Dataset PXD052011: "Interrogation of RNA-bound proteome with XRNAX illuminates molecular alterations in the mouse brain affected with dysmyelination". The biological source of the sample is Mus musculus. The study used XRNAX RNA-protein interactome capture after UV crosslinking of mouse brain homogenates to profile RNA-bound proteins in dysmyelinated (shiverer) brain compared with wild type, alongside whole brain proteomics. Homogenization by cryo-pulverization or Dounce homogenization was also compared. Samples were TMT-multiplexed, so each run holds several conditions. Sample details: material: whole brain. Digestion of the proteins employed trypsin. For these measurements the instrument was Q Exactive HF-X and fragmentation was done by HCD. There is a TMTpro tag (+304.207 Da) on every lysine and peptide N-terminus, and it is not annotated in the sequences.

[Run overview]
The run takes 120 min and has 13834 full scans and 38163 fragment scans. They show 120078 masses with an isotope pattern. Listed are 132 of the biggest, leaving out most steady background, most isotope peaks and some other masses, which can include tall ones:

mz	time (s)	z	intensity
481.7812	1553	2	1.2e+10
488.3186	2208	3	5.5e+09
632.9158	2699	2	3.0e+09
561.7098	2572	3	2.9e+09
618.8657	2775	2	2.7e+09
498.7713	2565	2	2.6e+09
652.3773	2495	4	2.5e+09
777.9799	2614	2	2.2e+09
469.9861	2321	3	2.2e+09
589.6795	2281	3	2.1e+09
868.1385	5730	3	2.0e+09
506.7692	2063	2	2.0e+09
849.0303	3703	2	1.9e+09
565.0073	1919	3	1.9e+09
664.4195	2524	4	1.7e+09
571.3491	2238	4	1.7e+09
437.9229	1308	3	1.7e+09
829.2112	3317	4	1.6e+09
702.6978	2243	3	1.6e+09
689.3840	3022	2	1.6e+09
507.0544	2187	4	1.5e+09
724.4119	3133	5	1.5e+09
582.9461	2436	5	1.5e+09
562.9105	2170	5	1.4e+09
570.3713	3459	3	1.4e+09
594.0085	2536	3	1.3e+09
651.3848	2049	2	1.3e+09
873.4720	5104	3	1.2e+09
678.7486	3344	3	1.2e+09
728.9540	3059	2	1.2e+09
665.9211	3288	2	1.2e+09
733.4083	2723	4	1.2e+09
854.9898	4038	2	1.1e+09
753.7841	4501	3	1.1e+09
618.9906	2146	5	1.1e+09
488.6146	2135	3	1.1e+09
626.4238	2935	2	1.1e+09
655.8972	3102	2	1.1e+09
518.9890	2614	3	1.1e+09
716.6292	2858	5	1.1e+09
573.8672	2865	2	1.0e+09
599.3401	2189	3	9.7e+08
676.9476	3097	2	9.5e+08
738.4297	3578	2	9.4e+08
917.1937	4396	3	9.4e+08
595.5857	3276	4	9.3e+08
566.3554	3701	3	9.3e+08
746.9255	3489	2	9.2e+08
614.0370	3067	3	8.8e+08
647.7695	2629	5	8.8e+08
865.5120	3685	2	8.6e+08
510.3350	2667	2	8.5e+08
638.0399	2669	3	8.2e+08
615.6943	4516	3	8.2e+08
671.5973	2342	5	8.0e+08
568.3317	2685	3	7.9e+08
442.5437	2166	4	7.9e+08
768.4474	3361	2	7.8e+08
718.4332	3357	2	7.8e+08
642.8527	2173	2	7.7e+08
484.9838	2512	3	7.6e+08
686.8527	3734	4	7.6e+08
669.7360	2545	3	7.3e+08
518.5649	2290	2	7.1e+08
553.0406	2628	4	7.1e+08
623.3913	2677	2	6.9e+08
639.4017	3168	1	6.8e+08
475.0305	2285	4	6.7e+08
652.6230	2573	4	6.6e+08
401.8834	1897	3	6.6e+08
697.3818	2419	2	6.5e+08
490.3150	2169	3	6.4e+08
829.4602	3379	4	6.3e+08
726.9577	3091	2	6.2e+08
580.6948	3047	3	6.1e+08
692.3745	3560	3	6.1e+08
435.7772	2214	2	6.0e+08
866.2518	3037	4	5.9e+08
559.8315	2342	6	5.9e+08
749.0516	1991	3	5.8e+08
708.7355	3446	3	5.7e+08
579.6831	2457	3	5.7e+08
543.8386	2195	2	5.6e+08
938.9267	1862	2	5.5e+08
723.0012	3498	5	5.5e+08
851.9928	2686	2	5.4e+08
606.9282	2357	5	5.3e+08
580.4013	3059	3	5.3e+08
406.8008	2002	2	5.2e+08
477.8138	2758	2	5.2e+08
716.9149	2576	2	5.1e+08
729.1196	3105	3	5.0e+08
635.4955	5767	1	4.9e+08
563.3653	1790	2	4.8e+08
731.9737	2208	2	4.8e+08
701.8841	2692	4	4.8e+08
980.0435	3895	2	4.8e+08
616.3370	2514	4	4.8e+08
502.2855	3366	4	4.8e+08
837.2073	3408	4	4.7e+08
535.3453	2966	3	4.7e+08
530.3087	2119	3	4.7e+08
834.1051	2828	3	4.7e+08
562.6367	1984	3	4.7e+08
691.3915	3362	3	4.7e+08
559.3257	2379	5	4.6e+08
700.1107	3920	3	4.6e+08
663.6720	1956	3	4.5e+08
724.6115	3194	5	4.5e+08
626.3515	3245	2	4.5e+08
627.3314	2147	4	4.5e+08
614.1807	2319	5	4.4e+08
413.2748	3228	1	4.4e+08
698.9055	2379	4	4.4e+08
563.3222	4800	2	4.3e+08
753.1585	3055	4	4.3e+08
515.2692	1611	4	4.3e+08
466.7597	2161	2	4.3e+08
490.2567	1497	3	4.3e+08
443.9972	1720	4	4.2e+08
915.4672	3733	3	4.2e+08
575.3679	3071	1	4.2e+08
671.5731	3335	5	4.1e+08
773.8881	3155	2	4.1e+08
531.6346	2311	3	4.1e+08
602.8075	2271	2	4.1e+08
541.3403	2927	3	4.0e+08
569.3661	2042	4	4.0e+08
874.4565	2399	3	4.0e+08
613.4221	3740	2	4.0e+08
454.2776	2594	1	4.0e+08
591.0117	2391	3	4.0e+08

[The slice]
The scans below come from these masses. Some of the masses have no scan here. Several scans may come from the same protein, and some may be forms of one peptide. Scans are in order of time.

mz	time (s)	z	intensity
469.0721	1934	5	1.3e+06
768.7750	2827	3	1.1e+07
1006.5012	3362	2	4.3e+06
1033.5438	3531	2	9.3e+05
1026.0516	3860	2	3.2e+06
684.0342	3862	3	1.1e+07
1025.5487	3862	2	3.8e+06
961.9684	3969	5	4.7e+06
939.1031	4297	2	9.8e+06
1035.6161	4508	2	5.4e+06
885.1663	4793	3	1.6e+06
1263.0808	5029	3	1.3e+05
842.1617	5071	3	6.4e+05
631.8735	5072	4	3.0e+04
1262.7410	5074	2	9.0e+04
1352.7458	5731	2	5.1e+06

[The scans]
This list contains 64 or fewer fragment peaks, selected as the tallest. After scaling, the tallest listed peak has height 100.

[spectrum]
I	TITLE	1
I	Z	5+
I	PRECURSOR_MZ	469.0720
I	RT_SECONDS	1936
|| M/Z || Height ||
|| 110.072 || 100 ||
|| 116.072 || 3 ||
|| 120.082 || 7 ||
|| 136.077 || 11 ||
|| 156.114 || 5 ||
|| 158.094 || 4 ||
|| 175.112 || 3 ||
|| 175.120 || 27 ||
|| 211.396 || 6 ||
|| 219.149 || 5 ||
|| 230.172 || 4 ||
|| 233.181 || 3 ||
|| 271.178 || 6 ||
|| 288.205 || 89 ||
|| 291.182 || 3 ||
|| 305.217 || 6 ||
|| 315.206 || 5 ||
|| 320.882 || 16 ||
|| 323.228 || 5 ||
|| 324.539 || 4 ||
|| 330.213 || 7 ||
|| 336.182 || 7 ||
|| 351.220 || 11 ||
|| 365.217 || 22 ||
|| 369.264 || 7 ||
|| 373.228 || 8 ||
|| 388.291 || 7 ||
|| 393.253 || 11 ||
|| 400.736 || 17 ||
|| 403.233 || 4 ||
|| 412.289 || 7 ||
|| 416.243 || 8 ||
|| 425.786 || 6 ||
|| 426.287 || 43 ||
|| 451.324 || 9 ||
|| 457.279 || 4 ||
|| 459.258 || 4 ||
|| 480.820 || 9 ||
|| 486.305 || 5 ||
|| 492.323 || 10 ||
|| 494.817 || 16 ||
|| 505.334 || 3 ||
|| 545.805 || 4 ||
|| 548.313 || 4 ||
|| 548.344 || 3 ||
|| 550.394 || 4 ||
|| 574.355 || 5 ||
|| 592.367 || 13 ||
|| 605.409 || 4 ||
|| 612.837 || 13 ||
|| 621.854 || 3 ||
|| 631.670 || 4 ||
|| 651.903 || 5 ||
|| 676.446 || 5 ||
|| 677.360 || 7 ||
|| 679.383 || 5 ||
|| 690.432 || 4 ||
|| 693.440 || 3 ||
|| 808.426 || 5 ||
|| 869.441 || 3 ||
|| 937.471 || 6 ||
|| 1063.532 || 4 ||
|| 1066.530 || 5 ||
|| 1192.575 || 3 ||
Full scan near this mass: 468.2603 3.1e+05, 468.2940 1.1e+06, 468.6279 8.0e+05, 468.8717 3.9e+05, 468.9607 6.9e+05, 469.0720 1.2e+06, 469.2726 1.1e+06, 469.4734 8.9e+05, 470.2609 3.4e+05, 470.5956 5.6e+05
ID: KNHEEEMKDLR - 0.99
Assignments: 175.120 is y1; 288.205 is y2; 403.233 is y3; 548.313 is y6++; 612.837 is y7++; 677.360 is y8++; 369.264 is b1++; 426.287 is b2++; 494.817 is b3++; 330.213 is b3+++; 373.228 is b4+++; 416.243 is b5+++; 459.258 is b6+++; 158.094 is y1-NH3; 271.178 is y2-NH3; 486.305 is b3-NH3++; 679.383 is b6-H2O++; 548.344 is internal KD; 808.426 is internal EMKD; 110.072 is imm. H; 305.217 is cleaved tag

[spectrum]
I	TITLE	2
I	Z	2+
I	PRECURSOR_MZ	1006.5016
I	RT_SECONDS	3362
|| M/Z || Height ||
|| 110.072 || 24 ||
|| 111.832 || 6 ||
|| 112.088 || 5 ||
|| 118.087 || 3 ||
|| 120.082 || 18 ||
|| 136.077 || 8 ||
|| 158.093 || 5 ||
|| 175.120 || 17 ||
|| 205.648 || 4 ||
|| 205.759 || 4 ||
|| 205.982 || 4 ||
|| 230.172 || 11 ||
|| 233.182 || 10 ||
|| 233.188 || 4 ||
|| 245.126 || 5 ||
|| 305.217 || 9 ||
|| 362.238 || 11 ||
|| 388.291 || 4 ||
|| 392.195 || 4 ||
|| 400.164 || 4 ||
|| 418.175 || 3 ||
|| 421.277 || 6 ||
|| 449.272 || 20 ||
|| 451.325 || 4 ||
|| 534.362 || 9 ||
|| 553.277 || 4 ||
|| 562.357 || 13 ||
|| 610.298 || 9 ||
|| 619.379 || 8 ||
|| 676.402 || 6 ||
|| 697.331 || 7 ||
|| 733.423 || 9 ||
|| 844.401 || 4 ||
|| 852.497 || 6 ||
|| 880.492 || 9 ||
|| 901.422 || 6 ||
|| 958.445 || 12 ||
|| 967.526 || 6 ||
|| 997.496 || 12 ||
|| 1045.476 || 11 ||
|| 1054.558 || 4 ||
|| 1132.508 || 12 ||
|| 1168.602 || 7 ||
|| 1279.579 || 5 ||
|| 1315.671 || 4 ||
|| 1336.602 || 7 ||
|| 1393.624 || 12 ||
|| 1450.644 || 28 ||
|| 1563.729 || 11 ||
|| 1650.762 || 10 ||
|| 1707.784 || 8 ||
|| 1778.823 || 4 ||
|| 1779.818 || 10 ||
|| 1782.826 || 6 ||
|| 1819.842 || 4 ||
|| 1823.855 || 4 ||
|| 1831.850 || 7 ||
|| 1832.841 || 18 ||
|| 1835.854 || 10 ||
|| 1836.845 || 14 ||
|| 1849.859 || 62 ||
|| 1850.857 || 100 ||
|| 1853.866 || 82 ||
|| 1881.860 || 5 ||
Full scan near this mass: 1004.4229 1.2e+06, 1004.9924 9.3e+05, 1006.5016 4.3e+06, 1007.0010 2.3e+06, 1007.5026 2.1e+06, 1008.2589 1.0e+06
ID: GSLGGGFSSGGFSGGSFSR - 0.99
Assignments: 175.120 is y1; 553.277 is y5; 610.298 is y6; 697.331 is y7; 844.401 is y8; 901.422 is y9; 958.445 is y10; 1045.476 is y11; 1132.508 is y12; 1279.579 is y13; 1336.602 is y14; 1393.624 is y15; 1450.644 is y16; 1563.729 is y17; 1650.762 is y18; 362.238 is b1; 449.272 is b2; 562.357 is b3; 619.379 is b4; 676.402 is b5; 733.423 is b6; 880.492 is b7; 967.526 is b8; 1054.558 is b9; 1168.602 is b11; 1315.671 is b12; 158.093 is y1-NH3; 245.126 is y2-NH3; 392.195 is y3-NH3; 421.277 is a2; 534.362 is a3; 852.497 is a7; 997.496 is parent-H2O++; 112.088 is imm. R-NH3; 120.082 is imm. F; 305.217 is cleaved tag

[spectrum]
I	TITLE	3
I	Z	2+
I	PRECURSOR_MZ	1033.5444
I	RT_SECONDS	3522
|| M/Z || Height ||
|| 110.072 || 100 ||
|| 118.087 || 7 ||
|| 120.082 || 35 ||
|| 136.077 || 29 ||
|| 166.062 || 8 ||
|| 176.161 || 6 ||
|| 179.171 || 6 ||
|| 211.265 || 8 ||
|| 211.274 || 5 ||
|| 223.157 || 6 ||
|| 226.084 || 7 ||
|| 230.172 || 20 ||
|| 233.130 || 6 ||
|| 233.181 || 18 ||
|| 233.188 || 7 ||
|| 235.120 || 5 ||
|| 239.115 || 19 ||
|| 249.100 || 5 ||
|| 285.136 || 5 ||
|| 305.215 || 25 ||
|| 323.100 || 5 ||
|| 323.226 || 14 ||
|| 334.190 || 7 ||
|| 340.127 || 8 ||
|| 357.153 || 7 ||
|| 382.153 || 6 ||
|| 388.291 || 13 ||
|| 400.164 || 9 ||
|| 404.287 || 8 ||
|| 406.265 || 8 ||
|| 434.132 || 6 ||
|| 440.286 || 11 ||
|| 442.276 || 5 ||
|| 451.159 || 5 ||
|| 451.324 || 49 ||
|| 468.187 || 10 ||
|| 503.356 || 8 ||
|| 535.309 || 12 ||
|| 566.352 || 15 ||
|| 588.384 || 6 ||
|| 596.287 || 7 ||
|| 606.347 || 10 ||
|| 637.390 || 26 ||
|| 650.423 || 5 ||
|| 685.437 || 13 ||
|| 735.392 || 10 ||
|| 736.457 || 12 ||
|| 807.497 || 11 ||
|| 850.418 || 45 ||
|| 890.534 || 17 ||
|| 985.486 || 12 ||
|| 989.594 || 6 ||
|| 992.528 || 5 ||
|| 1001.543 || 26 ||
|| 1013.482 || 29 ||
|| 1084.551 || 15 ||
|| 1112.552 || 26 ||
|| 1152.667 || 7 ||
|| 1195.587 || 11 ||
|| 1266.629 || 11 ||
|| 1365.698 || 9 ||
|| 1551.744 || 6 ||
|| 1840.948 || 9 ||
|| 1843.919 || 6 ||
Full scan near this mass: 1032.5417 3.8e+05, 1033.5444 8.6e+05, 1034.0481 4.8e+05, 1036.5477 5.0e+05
ID: TEAEDYVM(ox)AVADK - 0.99
Assignments: 451.324 is y1; 566.352 is y2; 637.390 is y3; 736.457 is y4; 807.497 is y5; 406.265 is b1; 535.309 is b2; 606.347 is b3; 735.392 is b4; 850.418 is b5; 1013.482 is b6; 1112.552 is b7; 890.534 is y6-CH4SO; 1152.667 is y8-CH4SO; 1195.587 is b8-CH4SO; 1266.629 is b9-CH4SO; 1365.698 is b10-CH4SO; 985.486 is a6; 1084.551 is a7; 1001.543 is parent-CH4SO++; 136.077 is imm. Y; 305.215 is cleaved tag

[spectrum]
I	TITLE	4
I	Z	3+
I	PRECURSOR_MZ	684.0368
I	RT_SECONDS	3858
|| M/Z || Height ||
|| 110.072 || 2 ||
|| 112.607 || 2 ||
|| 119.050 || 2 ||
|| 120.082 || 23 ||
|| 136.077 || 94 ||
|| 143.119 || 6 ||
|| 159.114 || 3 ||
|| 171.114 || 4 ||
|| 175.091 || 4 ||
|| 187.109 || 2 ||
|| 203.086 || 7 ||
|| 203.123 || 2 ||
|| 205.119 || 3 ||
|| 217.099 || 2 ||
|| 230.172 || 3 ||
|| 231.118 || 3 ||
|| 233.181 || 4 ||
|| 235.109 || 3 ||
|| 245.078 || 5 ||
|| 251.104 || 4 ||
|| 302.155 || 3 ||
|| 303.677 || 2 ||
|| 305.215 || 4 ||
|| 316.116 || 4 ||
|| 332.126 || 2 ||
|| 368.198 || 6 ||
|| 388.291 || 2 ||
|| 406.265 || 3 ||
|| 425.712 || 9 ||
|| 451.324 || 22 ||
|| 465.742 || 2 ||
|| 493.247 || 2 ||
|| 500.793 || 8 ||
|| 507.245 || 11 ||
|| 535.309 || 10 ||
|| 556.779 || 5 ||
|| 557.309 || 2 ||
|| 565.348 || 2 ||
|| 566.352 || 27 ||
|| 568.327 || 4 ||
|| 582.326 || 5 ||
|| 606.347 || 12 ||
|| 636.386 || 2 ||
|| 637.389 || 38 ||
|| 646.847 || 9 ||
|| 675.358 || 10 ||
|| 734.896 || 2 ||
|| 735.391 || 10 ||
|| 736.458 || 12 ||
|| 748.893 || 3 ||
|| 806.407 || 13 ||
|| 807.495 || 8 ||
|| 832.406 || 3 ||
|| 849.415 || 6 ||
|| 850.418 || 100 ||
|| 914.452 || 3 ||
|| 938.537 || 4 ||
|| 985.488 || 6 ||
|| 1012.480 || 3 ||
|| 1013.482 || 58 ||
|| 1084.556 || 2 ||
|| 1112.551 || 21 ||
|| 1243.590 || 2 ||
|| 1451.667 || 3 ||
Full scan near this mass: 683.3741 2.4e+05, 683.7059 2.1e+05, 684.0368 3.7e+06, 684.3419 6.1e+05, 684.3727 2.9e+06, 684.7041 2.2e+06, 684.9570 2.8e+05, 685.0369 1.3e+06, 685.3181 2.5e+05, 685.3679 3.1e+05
Relative to scan 3, this peptide measures about 15.99 Da lighter. The peaks in common include that scan's b5, b6, b7, y1, y2, y3, y4 and y5.
ID: TEAEDYVMAVADK - 0.99
Assignments: 451.324 is y1; 566.352 is y2; 637.389 is y3; 736.458 is y4; 807.495 is y5; 938.537 is y6; 406.265 is b1; 535.309 is b2; 606.347 is b3; 735.391 is b4; 850.418 is b5; 1013.482 is b6; 1112.551 is b7; 1243.590 is b8; 832.406 is b5-H2O; 985.488 is a6; 1084.556 is a7; 143.119 is internal AV-CO; 171.114 is internal AV; 175.091 is internal MA-CO; 203.086 is internal MA; 203.123 is internal VM-CO; 231.118 is internal VM; 245.078 is internal ED; 302.155 is internal VMA; 316.116 is internal AED; 136.077 is imm. Y; 305.215 is cleaved tag

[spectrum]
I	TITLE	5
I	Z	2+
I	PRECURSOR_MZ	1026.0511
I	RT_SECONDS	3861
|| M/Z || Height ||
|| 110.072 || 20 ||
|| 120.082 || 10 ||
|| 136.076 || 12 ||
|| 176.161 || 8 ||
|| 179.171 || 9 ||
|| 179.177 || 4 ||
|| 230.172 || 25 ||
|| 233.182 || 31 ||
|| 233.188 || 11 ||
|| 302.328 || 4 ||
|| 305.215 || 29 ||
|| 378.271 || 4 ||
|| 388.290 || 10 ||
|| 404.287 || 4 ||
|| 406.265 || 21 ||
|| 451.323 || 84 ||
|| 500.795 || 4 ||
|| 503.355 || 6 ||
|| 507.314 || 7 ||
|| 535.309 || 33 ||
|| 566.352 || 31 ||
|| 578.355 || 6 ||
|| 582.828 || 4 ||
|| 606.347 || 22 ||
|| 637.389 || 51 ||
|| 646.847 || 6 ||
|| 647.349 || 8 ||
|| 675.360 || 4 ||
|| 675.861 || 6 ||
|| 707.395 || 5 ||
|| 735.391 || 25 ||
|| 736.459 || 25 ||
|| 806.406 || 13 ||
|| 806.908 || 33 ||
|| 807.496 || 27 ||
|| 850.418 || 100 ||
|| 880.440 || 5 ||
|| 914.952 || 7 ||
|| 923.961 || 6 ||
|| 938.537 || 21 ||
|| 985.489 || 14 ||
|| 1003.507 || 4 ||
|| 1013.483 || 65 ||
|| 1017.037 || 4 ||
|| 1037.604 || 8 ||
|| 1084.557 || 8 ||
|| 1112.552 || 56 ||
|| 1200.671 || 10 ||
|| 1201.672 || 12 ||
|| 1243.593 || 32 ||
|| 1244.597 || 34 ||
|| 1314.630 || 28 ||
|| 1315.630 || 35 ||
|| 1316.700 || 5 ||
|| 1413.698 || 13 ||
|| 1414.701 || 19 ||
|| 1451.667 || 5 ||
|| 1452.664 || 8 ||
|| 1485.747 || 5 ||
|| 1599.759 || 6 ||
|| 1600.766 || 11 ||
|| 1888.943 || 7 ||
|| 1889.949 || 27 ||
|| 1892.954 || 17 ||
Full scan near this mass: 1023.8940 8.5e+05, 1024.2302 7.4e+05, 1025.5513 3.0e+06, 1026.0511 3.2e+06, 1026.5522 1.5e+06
ID: TEAEDYVMAVADK with an M+1 precursor - 0.99
Assignments: 451.323 is y1; 566.352 is y2; 637.389 is y3; 736.459 is y4; 807.496 is y5; 938.537 is y6; 1037.604 is y7; 1200.671 is y8; 406.265 is b1; 535.309 is b2; 606.347 is b3; 735.391 is b4; 850.418 is b5; 1013.483 is b6; 1112.552 is b7; 1243.593 is b8; 1314.630 is b9; 1413.698 is b10; 1599.759 is b12; 378.271 is a1; 507.314 is a2; 578.355 is a3; 707.395 is a4; 985.489 is a6; 1084.557 is a7; 1017.037 is parent-NH3++; 136.076 is imm. Y; 305.215 is cleaved tag; 1201.672 is y8 isotope; 1244.597 is b8 isotope; 1315.630 is b9 isotope; 1414.701 is b10 isotope; 1600.766 is b12 isotope

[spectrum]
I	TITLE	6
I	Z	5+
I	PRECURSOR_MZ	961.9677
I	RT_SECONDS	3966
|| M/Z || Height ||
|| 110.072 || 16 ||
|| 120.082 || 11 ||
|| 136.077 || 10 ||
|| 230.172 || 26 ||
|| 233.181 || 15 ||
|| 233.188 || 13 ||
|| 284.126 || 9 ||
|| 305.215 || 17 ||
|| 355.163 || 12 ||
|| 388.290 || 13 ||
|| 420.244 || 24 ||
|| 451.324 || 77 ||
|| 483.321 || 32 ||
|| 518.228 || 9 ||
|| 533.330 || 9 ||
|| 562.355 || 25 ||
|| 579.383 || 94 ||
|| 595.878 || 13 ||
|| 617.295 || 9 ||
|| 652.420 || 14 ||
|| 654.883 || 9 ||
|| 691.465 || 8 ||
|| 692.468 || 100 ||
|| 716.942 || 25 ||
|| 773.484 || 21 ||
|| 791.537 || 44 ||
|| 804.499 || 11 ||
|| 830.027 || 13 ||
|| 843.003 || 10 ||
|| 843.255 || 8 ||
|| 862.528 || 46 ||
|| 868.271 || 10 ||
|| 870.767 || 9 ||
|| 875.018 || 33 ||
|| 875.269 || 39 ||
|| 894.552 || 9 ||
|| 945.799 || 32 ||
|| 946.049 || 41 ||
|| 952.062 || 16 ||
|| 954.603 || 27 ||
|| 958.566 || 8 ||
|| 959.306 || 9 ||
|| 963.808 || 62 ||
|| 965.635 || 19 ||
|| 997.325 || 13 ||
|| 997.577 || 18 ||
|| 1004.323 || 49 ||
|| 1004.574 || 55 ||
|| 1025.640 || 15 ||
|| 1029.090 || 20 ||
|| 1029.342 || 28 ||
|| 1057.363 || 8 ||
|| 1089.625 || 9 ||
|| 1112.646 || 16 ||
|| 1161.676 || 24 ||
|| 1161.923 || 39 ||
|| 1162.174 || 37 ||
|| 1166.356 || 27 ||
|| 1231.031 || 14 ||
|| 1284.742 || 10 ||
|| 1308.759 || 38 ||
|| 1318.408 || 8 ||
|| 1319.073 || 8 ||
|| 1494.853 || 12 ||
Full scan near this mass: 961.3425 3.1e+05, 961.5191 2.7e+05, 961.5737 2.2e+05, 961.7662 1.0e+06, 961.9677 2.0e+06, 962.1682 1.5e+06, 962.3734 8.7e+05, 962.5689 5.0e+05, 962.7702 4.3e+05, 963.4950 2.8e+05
ID: DIKPQLELIEDEEKLKETQPGEAYVIQK with an M+1 precursor - 0.85 / DIKPQLELIEDEEKLKETQ(deam)PGEAYVIQK - 0.10
Assignments under the best match: 451.324 is y1; 579.383 is y2; 692.468 is y3; 791.537 is y4; 954.603 is y5; 1025.640 is y6; 1308.759 is y9; 654.883 is y9++; 420.244 is b1; 533.330 is b2; 965.635 is b3; 483.321 is b3++; 595.878 is b5++; 652.420 is b6++; 716.942 is b7++; 773.484 is b8++; 830.027 is b9++; 894.552 is b10++; 952.062 is b11++; 1166.356 is b19+++; 562.355 is y2-NH3; 284.126 is internal PGE; 355.163 is internal PGEA; 518.228 is internal PGEAY; 617.295 is internal PGEAYV; 136.077 is imm. Y; 305.215 is cleaved tag

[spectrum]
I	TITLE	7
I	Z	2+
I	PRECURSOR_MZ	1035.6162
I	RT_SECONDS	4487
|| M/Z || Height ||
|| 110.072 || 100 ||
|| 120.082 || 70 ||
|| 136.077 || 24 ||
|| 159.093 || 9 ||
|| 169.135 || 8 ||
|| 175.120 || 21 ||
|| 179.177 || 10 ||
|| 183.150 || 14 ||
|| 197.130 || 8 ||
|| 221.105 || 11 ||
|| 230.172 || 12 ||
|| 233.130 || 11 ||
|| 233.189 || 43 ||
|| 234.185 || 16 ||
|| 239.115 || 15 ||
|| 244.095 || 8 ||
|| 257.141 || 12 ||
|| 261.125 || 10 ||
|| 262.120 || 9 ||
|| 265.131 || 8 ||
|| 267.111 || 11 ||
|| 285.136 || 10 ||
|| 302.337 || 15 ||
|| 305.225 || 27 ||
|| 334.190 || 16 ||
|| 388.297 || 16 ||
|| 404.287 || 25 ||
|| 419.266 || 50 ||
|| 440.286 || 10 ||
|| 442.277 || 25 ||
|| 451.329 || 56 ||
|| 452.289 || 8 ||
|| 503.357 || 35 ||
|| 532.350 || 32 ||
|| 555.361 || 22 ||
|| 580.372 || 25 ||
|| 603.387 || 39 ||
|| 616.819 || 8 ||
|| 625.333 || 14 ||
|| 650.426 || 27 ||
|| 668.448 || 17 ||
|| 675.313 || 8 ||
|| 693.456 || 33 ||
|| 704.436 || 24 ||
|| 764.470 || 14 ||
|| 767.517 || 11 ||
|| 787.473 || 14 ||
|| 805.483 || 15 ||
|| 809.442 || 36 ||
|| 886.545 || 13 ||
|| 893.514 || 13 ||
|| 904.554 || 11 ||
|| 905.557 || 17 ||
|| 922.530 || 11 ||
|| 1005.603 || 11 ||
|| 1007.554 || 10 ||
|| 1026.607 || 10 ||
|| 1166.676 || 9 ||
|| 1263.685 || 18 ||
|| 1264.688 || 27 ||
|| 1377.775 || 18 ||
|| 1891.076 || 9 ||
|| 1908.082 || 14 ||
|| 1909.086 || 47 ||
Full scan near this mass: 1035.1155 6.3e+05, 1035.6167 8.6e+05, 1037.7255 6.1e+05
ID: NLATTVTEEILEK with an M+1 precursor - 0.90 / HIPQFLHEALEK - 0.05
Assignments under the best match: 451.329 is y1; 580.372 is y2; 693.456 is y3; 419.266 is b1; 532.350 is b2; 603.387 is b3; 704.436 is b4; 805.483 is b5; 904.554 is b6; 1005.603 is b7; 1263.685 is b9; 787.473 is b5-H2O; 886.545 is b6-H2O; 1026.607 is parent-NH3++; 905.557 is b6 isotope; 1264.688 is b9 isotope

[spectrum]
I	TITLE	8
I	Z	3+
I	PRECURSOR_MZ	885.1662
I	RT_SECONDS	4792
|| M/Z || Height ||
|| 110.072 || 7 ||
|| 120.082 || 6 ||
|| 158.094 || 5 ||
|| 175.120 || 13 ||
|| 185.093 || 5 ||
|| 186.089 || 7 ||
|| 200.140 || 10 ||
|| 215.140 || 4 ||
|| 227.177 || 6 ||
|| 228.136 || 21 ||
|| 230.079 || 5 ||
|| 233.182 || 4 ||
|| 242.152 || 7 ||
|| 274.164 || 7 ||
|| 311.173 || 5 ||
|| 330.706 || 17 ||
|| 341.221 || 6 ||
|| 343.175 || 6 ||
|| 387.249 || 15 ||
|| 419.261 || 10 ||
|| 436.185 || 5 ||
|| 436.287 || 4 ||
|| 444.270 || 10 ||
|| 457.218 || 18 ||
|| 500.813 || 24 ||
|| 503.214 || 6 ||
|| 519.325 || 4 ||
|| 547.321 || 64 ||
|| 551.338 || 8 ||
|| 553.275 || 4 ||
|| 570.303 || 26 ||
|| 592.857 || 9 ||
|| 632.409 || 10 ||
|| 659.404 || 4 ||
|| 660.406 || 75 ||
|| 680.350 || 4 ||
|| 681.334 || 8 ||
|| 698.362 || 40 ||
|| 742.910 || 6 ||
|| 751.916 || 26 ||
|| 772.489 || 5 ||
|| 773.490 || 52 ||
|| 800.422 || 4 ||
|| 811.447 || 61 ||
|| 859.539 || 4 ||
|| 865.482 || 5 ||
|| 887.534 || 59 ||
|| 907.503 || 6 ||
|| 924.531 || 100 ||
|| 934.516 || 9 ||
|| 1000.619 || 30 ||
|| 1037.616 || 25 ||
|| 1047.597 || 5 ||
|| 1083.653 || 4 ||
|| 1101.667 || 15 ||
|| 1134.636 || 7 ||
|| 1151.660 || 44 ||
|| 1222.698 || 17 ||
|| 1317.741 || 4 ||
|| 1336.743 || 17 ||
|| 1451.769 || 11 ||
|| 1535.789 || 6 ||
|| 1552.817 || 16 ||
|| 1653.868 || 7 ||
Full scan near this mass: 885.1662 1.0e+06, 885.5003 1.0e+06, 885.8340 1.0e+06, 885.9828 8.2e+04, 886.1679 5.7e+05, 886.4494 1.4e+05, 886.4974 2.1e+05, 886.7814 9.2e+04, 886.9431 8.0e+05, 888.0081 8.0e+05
ID: NQILNLTTDNANILLQID(-h2o)NAR - 0.90
Assignments: 175.120 is y1; 457.218 is y4; 570.303 is y5; 698.362 is y6; 811.447 is y7; 924.531 is y8; 1037.616 is y9; 1151.660 is y10; 1222.698 is y11; 1336.743 is y12; 1451.769 is y13; 1552.817 is y14; 1653.868 is y15; 419.261 is b1; 547.321 is b2; 660.406 is b3; 773.490 is b4; 887.534 is b5; 1000.619 is b6; 1101.667 is b7; 1317.741 is b9; 158.094 is y1-NH3; 343.175 is y3-NH3; 553.275 is y5-NH3; 680.350 is y6-H2O; 681.334 is y6-NH3; 907.503 is y8-NH3; 1134.636 is y10-NH3; 1535.789 is y14-NH3; 1083.653 is b7-H2O; 519.325 is a2; 632.409 is a3; 859.539 is a5; 186.089 is internal NA; 200.140 is internal LN-CO; 215.140 is internal LT; 227.177 is internal IL; 228.136 is internal LN; 230.079 is internal DN; 242.152 is internal QI; 341.221 is internal ILN

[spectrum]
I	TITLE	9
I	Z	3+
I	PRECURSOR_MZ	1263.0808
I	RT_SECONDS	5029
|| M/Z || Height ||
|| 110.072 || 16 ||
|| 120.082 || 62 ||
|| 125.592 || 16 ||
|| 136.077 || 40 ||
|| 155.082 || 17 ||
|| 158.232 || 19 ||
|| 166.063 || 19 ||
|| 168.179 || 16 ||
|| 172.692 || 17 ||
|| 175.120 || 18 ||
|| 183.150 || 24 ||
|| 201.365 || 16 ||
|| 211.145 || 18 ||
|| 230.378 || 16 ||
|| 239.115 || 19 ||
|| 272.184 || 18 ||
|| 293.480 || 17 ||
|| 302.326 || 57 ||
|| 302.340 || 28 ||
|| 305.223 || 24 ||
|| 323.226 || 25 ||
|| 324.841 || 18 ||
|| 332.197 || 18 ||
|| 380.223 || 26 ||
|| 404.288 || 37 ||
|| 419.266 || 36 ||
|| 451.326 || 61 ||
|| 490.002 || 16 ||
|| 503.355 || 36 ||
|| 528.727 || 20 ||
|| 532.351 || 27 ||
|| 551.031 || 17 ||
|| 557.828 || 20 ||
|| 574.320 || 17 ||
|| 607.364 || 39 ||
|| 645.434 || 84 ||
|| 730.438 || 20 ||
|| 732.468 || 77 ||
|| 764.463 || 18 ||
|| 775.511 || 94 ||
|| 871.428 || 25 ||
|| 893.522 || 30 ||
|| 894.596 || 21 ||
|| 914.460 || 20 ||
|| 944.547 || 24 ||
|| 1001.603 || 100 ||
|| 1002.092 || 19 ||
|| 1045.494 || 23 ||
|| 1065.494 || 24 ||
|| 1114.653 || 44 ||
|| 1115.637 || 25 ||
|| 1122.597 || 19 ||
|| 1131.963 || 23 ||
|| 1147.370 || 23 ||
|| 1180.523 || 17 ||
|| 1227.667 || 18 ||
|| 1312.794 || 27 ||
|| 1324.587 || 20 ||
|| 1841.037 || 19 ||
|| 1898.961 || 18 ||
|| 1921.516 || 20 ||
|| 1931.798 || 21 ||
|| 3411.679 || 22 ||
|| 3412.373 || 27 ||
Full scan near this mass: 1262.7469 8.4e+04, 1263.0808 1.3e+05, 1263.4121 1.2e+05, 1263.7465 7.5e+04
ID: NLISPDLGVVFLNVPENLKDPEPNIK - 0.90
Assignments: 451.326 is y1; 775.511 is y4; 1001.603 is y6; 419.266 is b1; 532.351 is b2; 645.434 is b3; 732.468 is b4; 944.547 is b6; 1114.653 is b8; 1312.794 is b10; 120.082 is imm. F

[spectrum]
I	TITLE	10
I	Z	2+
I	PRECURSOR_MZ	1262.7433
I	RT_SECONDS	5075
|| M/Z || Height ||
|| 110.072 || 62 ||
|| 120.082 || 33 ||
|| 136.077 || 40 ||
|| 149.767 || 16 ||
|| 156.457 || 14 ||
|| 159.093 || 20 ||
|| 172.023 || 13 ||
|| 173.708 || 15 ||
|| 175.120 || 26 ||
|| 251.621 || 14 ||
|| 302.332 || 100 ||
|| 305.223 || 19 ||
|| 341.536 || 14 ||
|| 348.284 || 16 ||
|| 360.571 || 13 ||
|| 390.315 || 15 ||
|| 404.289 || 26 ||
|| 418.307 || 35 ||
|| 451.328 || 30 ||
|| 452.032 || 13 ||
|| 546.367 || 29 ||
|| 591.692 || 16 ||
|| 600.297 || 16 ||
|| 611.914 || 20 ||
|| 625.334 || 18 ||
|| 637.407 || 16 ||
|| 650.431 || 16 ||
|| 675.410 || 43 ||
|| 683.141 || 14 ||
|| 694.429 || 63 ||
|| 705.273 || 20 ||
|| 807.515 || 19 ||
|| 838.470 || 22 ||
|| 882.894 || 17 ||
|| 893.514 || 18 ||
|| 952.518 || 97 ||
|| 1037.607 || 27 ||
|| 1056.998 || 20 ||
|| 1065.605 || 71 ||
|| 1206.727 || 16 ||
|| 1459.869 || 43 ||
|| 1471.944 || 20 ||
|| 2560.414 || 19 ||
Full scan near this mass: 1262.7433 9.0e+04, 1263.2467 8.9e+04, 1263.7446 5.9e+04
ID: LQEYNIPGVIQSAIGWK - 0.99
Assignments: 451.328 is y1; 637.407 is y2; 694.429 is y3; 807.515 is y4; 1206.727 is y8; 1459.869 is y11; 418.307 is b1; 546.367 is b2; 675.410 is b3; 838.470 is b4; 952.518 is b5; 1065.605 is b6; 1037.607 is a6; 136.077 is imm. Y; 159.093 is imm. W

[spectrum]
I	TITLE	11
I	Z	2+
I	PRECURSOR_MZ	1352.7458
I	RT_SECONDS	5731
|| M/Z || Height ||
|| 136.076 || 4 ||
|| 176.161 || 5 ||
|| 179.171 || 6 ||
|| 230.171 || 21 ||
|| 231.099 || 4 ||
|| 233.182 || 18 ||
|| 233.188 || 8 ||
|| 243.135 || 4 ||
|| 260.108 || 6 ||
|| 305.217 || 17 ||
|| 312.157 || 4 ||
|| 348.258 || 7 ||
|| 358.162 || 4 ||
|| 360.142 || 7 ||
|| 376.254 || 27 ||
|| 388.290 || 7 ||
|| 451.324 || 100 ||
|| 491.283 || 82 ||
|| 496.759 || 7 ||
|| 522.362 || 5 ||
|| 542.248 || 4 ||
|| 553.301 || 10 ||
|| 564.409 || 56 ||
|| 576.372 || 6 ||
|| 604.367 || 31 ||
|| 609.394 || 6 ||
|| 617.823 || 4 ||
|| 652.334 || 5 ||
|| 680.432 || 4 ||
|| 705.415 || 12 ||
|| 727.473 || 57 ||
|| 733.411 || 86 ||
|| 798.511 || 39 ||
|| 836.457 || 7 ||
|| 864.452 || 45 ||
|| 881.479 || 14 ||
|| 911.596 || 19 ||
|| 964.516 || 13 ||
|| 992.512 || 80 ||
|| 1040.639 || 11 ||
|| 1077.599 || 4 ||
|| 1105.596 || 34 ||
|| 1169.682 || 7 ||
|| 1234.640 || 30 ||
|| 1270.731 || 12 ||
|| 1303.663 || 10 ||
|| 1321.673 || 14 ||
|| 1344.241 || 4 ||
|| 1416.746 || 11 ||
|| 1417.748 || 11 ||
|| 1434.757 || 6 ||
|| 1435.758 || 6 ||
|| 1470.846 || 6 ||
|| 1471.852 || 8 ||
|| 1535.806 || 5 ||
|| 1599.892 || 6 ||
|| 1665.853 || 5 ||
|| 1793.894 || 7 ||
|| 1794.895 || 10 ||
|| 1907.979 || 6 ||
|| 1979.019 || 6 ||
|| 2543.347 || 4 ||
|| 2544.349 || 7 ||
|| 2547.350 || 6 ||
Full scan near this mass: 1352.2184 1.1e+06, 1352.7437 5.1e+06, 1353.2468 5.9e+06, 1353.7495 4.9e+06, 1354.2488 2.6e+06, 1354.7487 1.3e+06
ID: ADLEMQIESLTEELAYLK - 0.99
Assignments: 451.324 is y1; 564.409 is y2; 727.473 is y3; 798.511 is y4; 911.596 is y5; 1040.639 is y6; 1169.682 is y7; 1270.731 is y8; 1470.846 is y10; 1599.892 is y11; 376.254 is b1; 491.283 is b2; 604.367 is b3; 733.411 is b4; 864.452 is b5; 992.512 is b6; 1105.596 is b7; 1234.640 is b8; 1321.673 is b9; 1434.757 is b10; 1535.806 is b11; 1793.894 is b13; 1303.663 is b9-H2O; 1416.746 is b10-H2O; 348.258 is a1; 576.372 is a3; 705.415 is a4; 836.457 is a5; 964.516 is a6; 1077.599 is a7; 1344.241 is parent-NH3++; 231.099 is internal TE; 243.135 is internal LE; 260.108 is internal MQ; 358.162 is internal DLE; 360.142 is internal TEE; 136.076 is imm. Y; 305.217 is cleaved tag; 1417.748 is b10-H2O isotope; 1435.758 is b10 isotope; 1471.852 is y10 isotope; 1794.895 is b13 isotope

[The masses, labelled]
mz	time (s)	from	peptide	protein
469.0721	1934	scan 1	KNHEEEMKDLR	KRT10 of Homo sapiens (or a close relative), a contaminant
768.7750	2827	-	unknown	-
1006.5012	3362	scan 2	GSLGGGFSSGGFSGGSFSR	KRT10 of Homo sapiens (or a close relative), a contaminant
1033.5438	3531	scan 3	TEAEDYVM(ox)AVADK	Map1b
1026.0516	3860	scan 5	TEAEDYVMAVADK with an M+1 precursor	Map1b
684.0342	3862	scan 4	TEAEDYVMAVADK	Map1b
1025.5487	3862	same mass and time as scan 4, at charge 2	TEAEDYVMAVADK	Map1b
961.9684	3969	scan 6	DIKPQLELIEDEEKLKETQPGEAYVIQK with an M+1 precursor	Map1b
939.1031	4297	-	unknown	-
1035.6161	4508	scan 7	NLATTVTEEILEK with an M+1 precursor	Hnrnpr
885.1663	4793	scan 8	NQILNLTTDNANILLQID(-h2o)NAR	KRT10 of Homo sapiens (or a close relative), a contaminant
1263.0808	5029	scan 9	NLISPDLGVVFLNVPENLKDPEPNIK	Map1b
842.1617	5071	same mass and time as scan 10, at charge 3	LQEYNIPGVIQSAIGWK	Cds2
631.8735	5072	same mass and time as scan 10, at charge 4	LQEYNIPGVIQSAIGWK	Cds2
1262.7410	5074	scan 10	LQEYNIPGVIQSAIGWK	Cds2
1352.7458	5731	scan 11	ADLEMQIESLTEELAYLK	KRT10 of Homo sapiens (or a close relative), a contaminant

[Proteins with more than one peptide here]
- Scans 1, 2, 8 and 11: 4 peptides of Keratin, type I cytoskeletal 10 (KRT10, P13645, Homo sapiens), a common contaminant. These scans cover residues 41-59, 208-228 and 267-295 of its 584 residues.
- Scans 3, 4, 5, 6 and 9: 3 peptides of Microtubule-associated protein 1B (Map1b, P14873). These scans cover residues 348-373, 850-877 and 1036-1048 of its 2464 residues.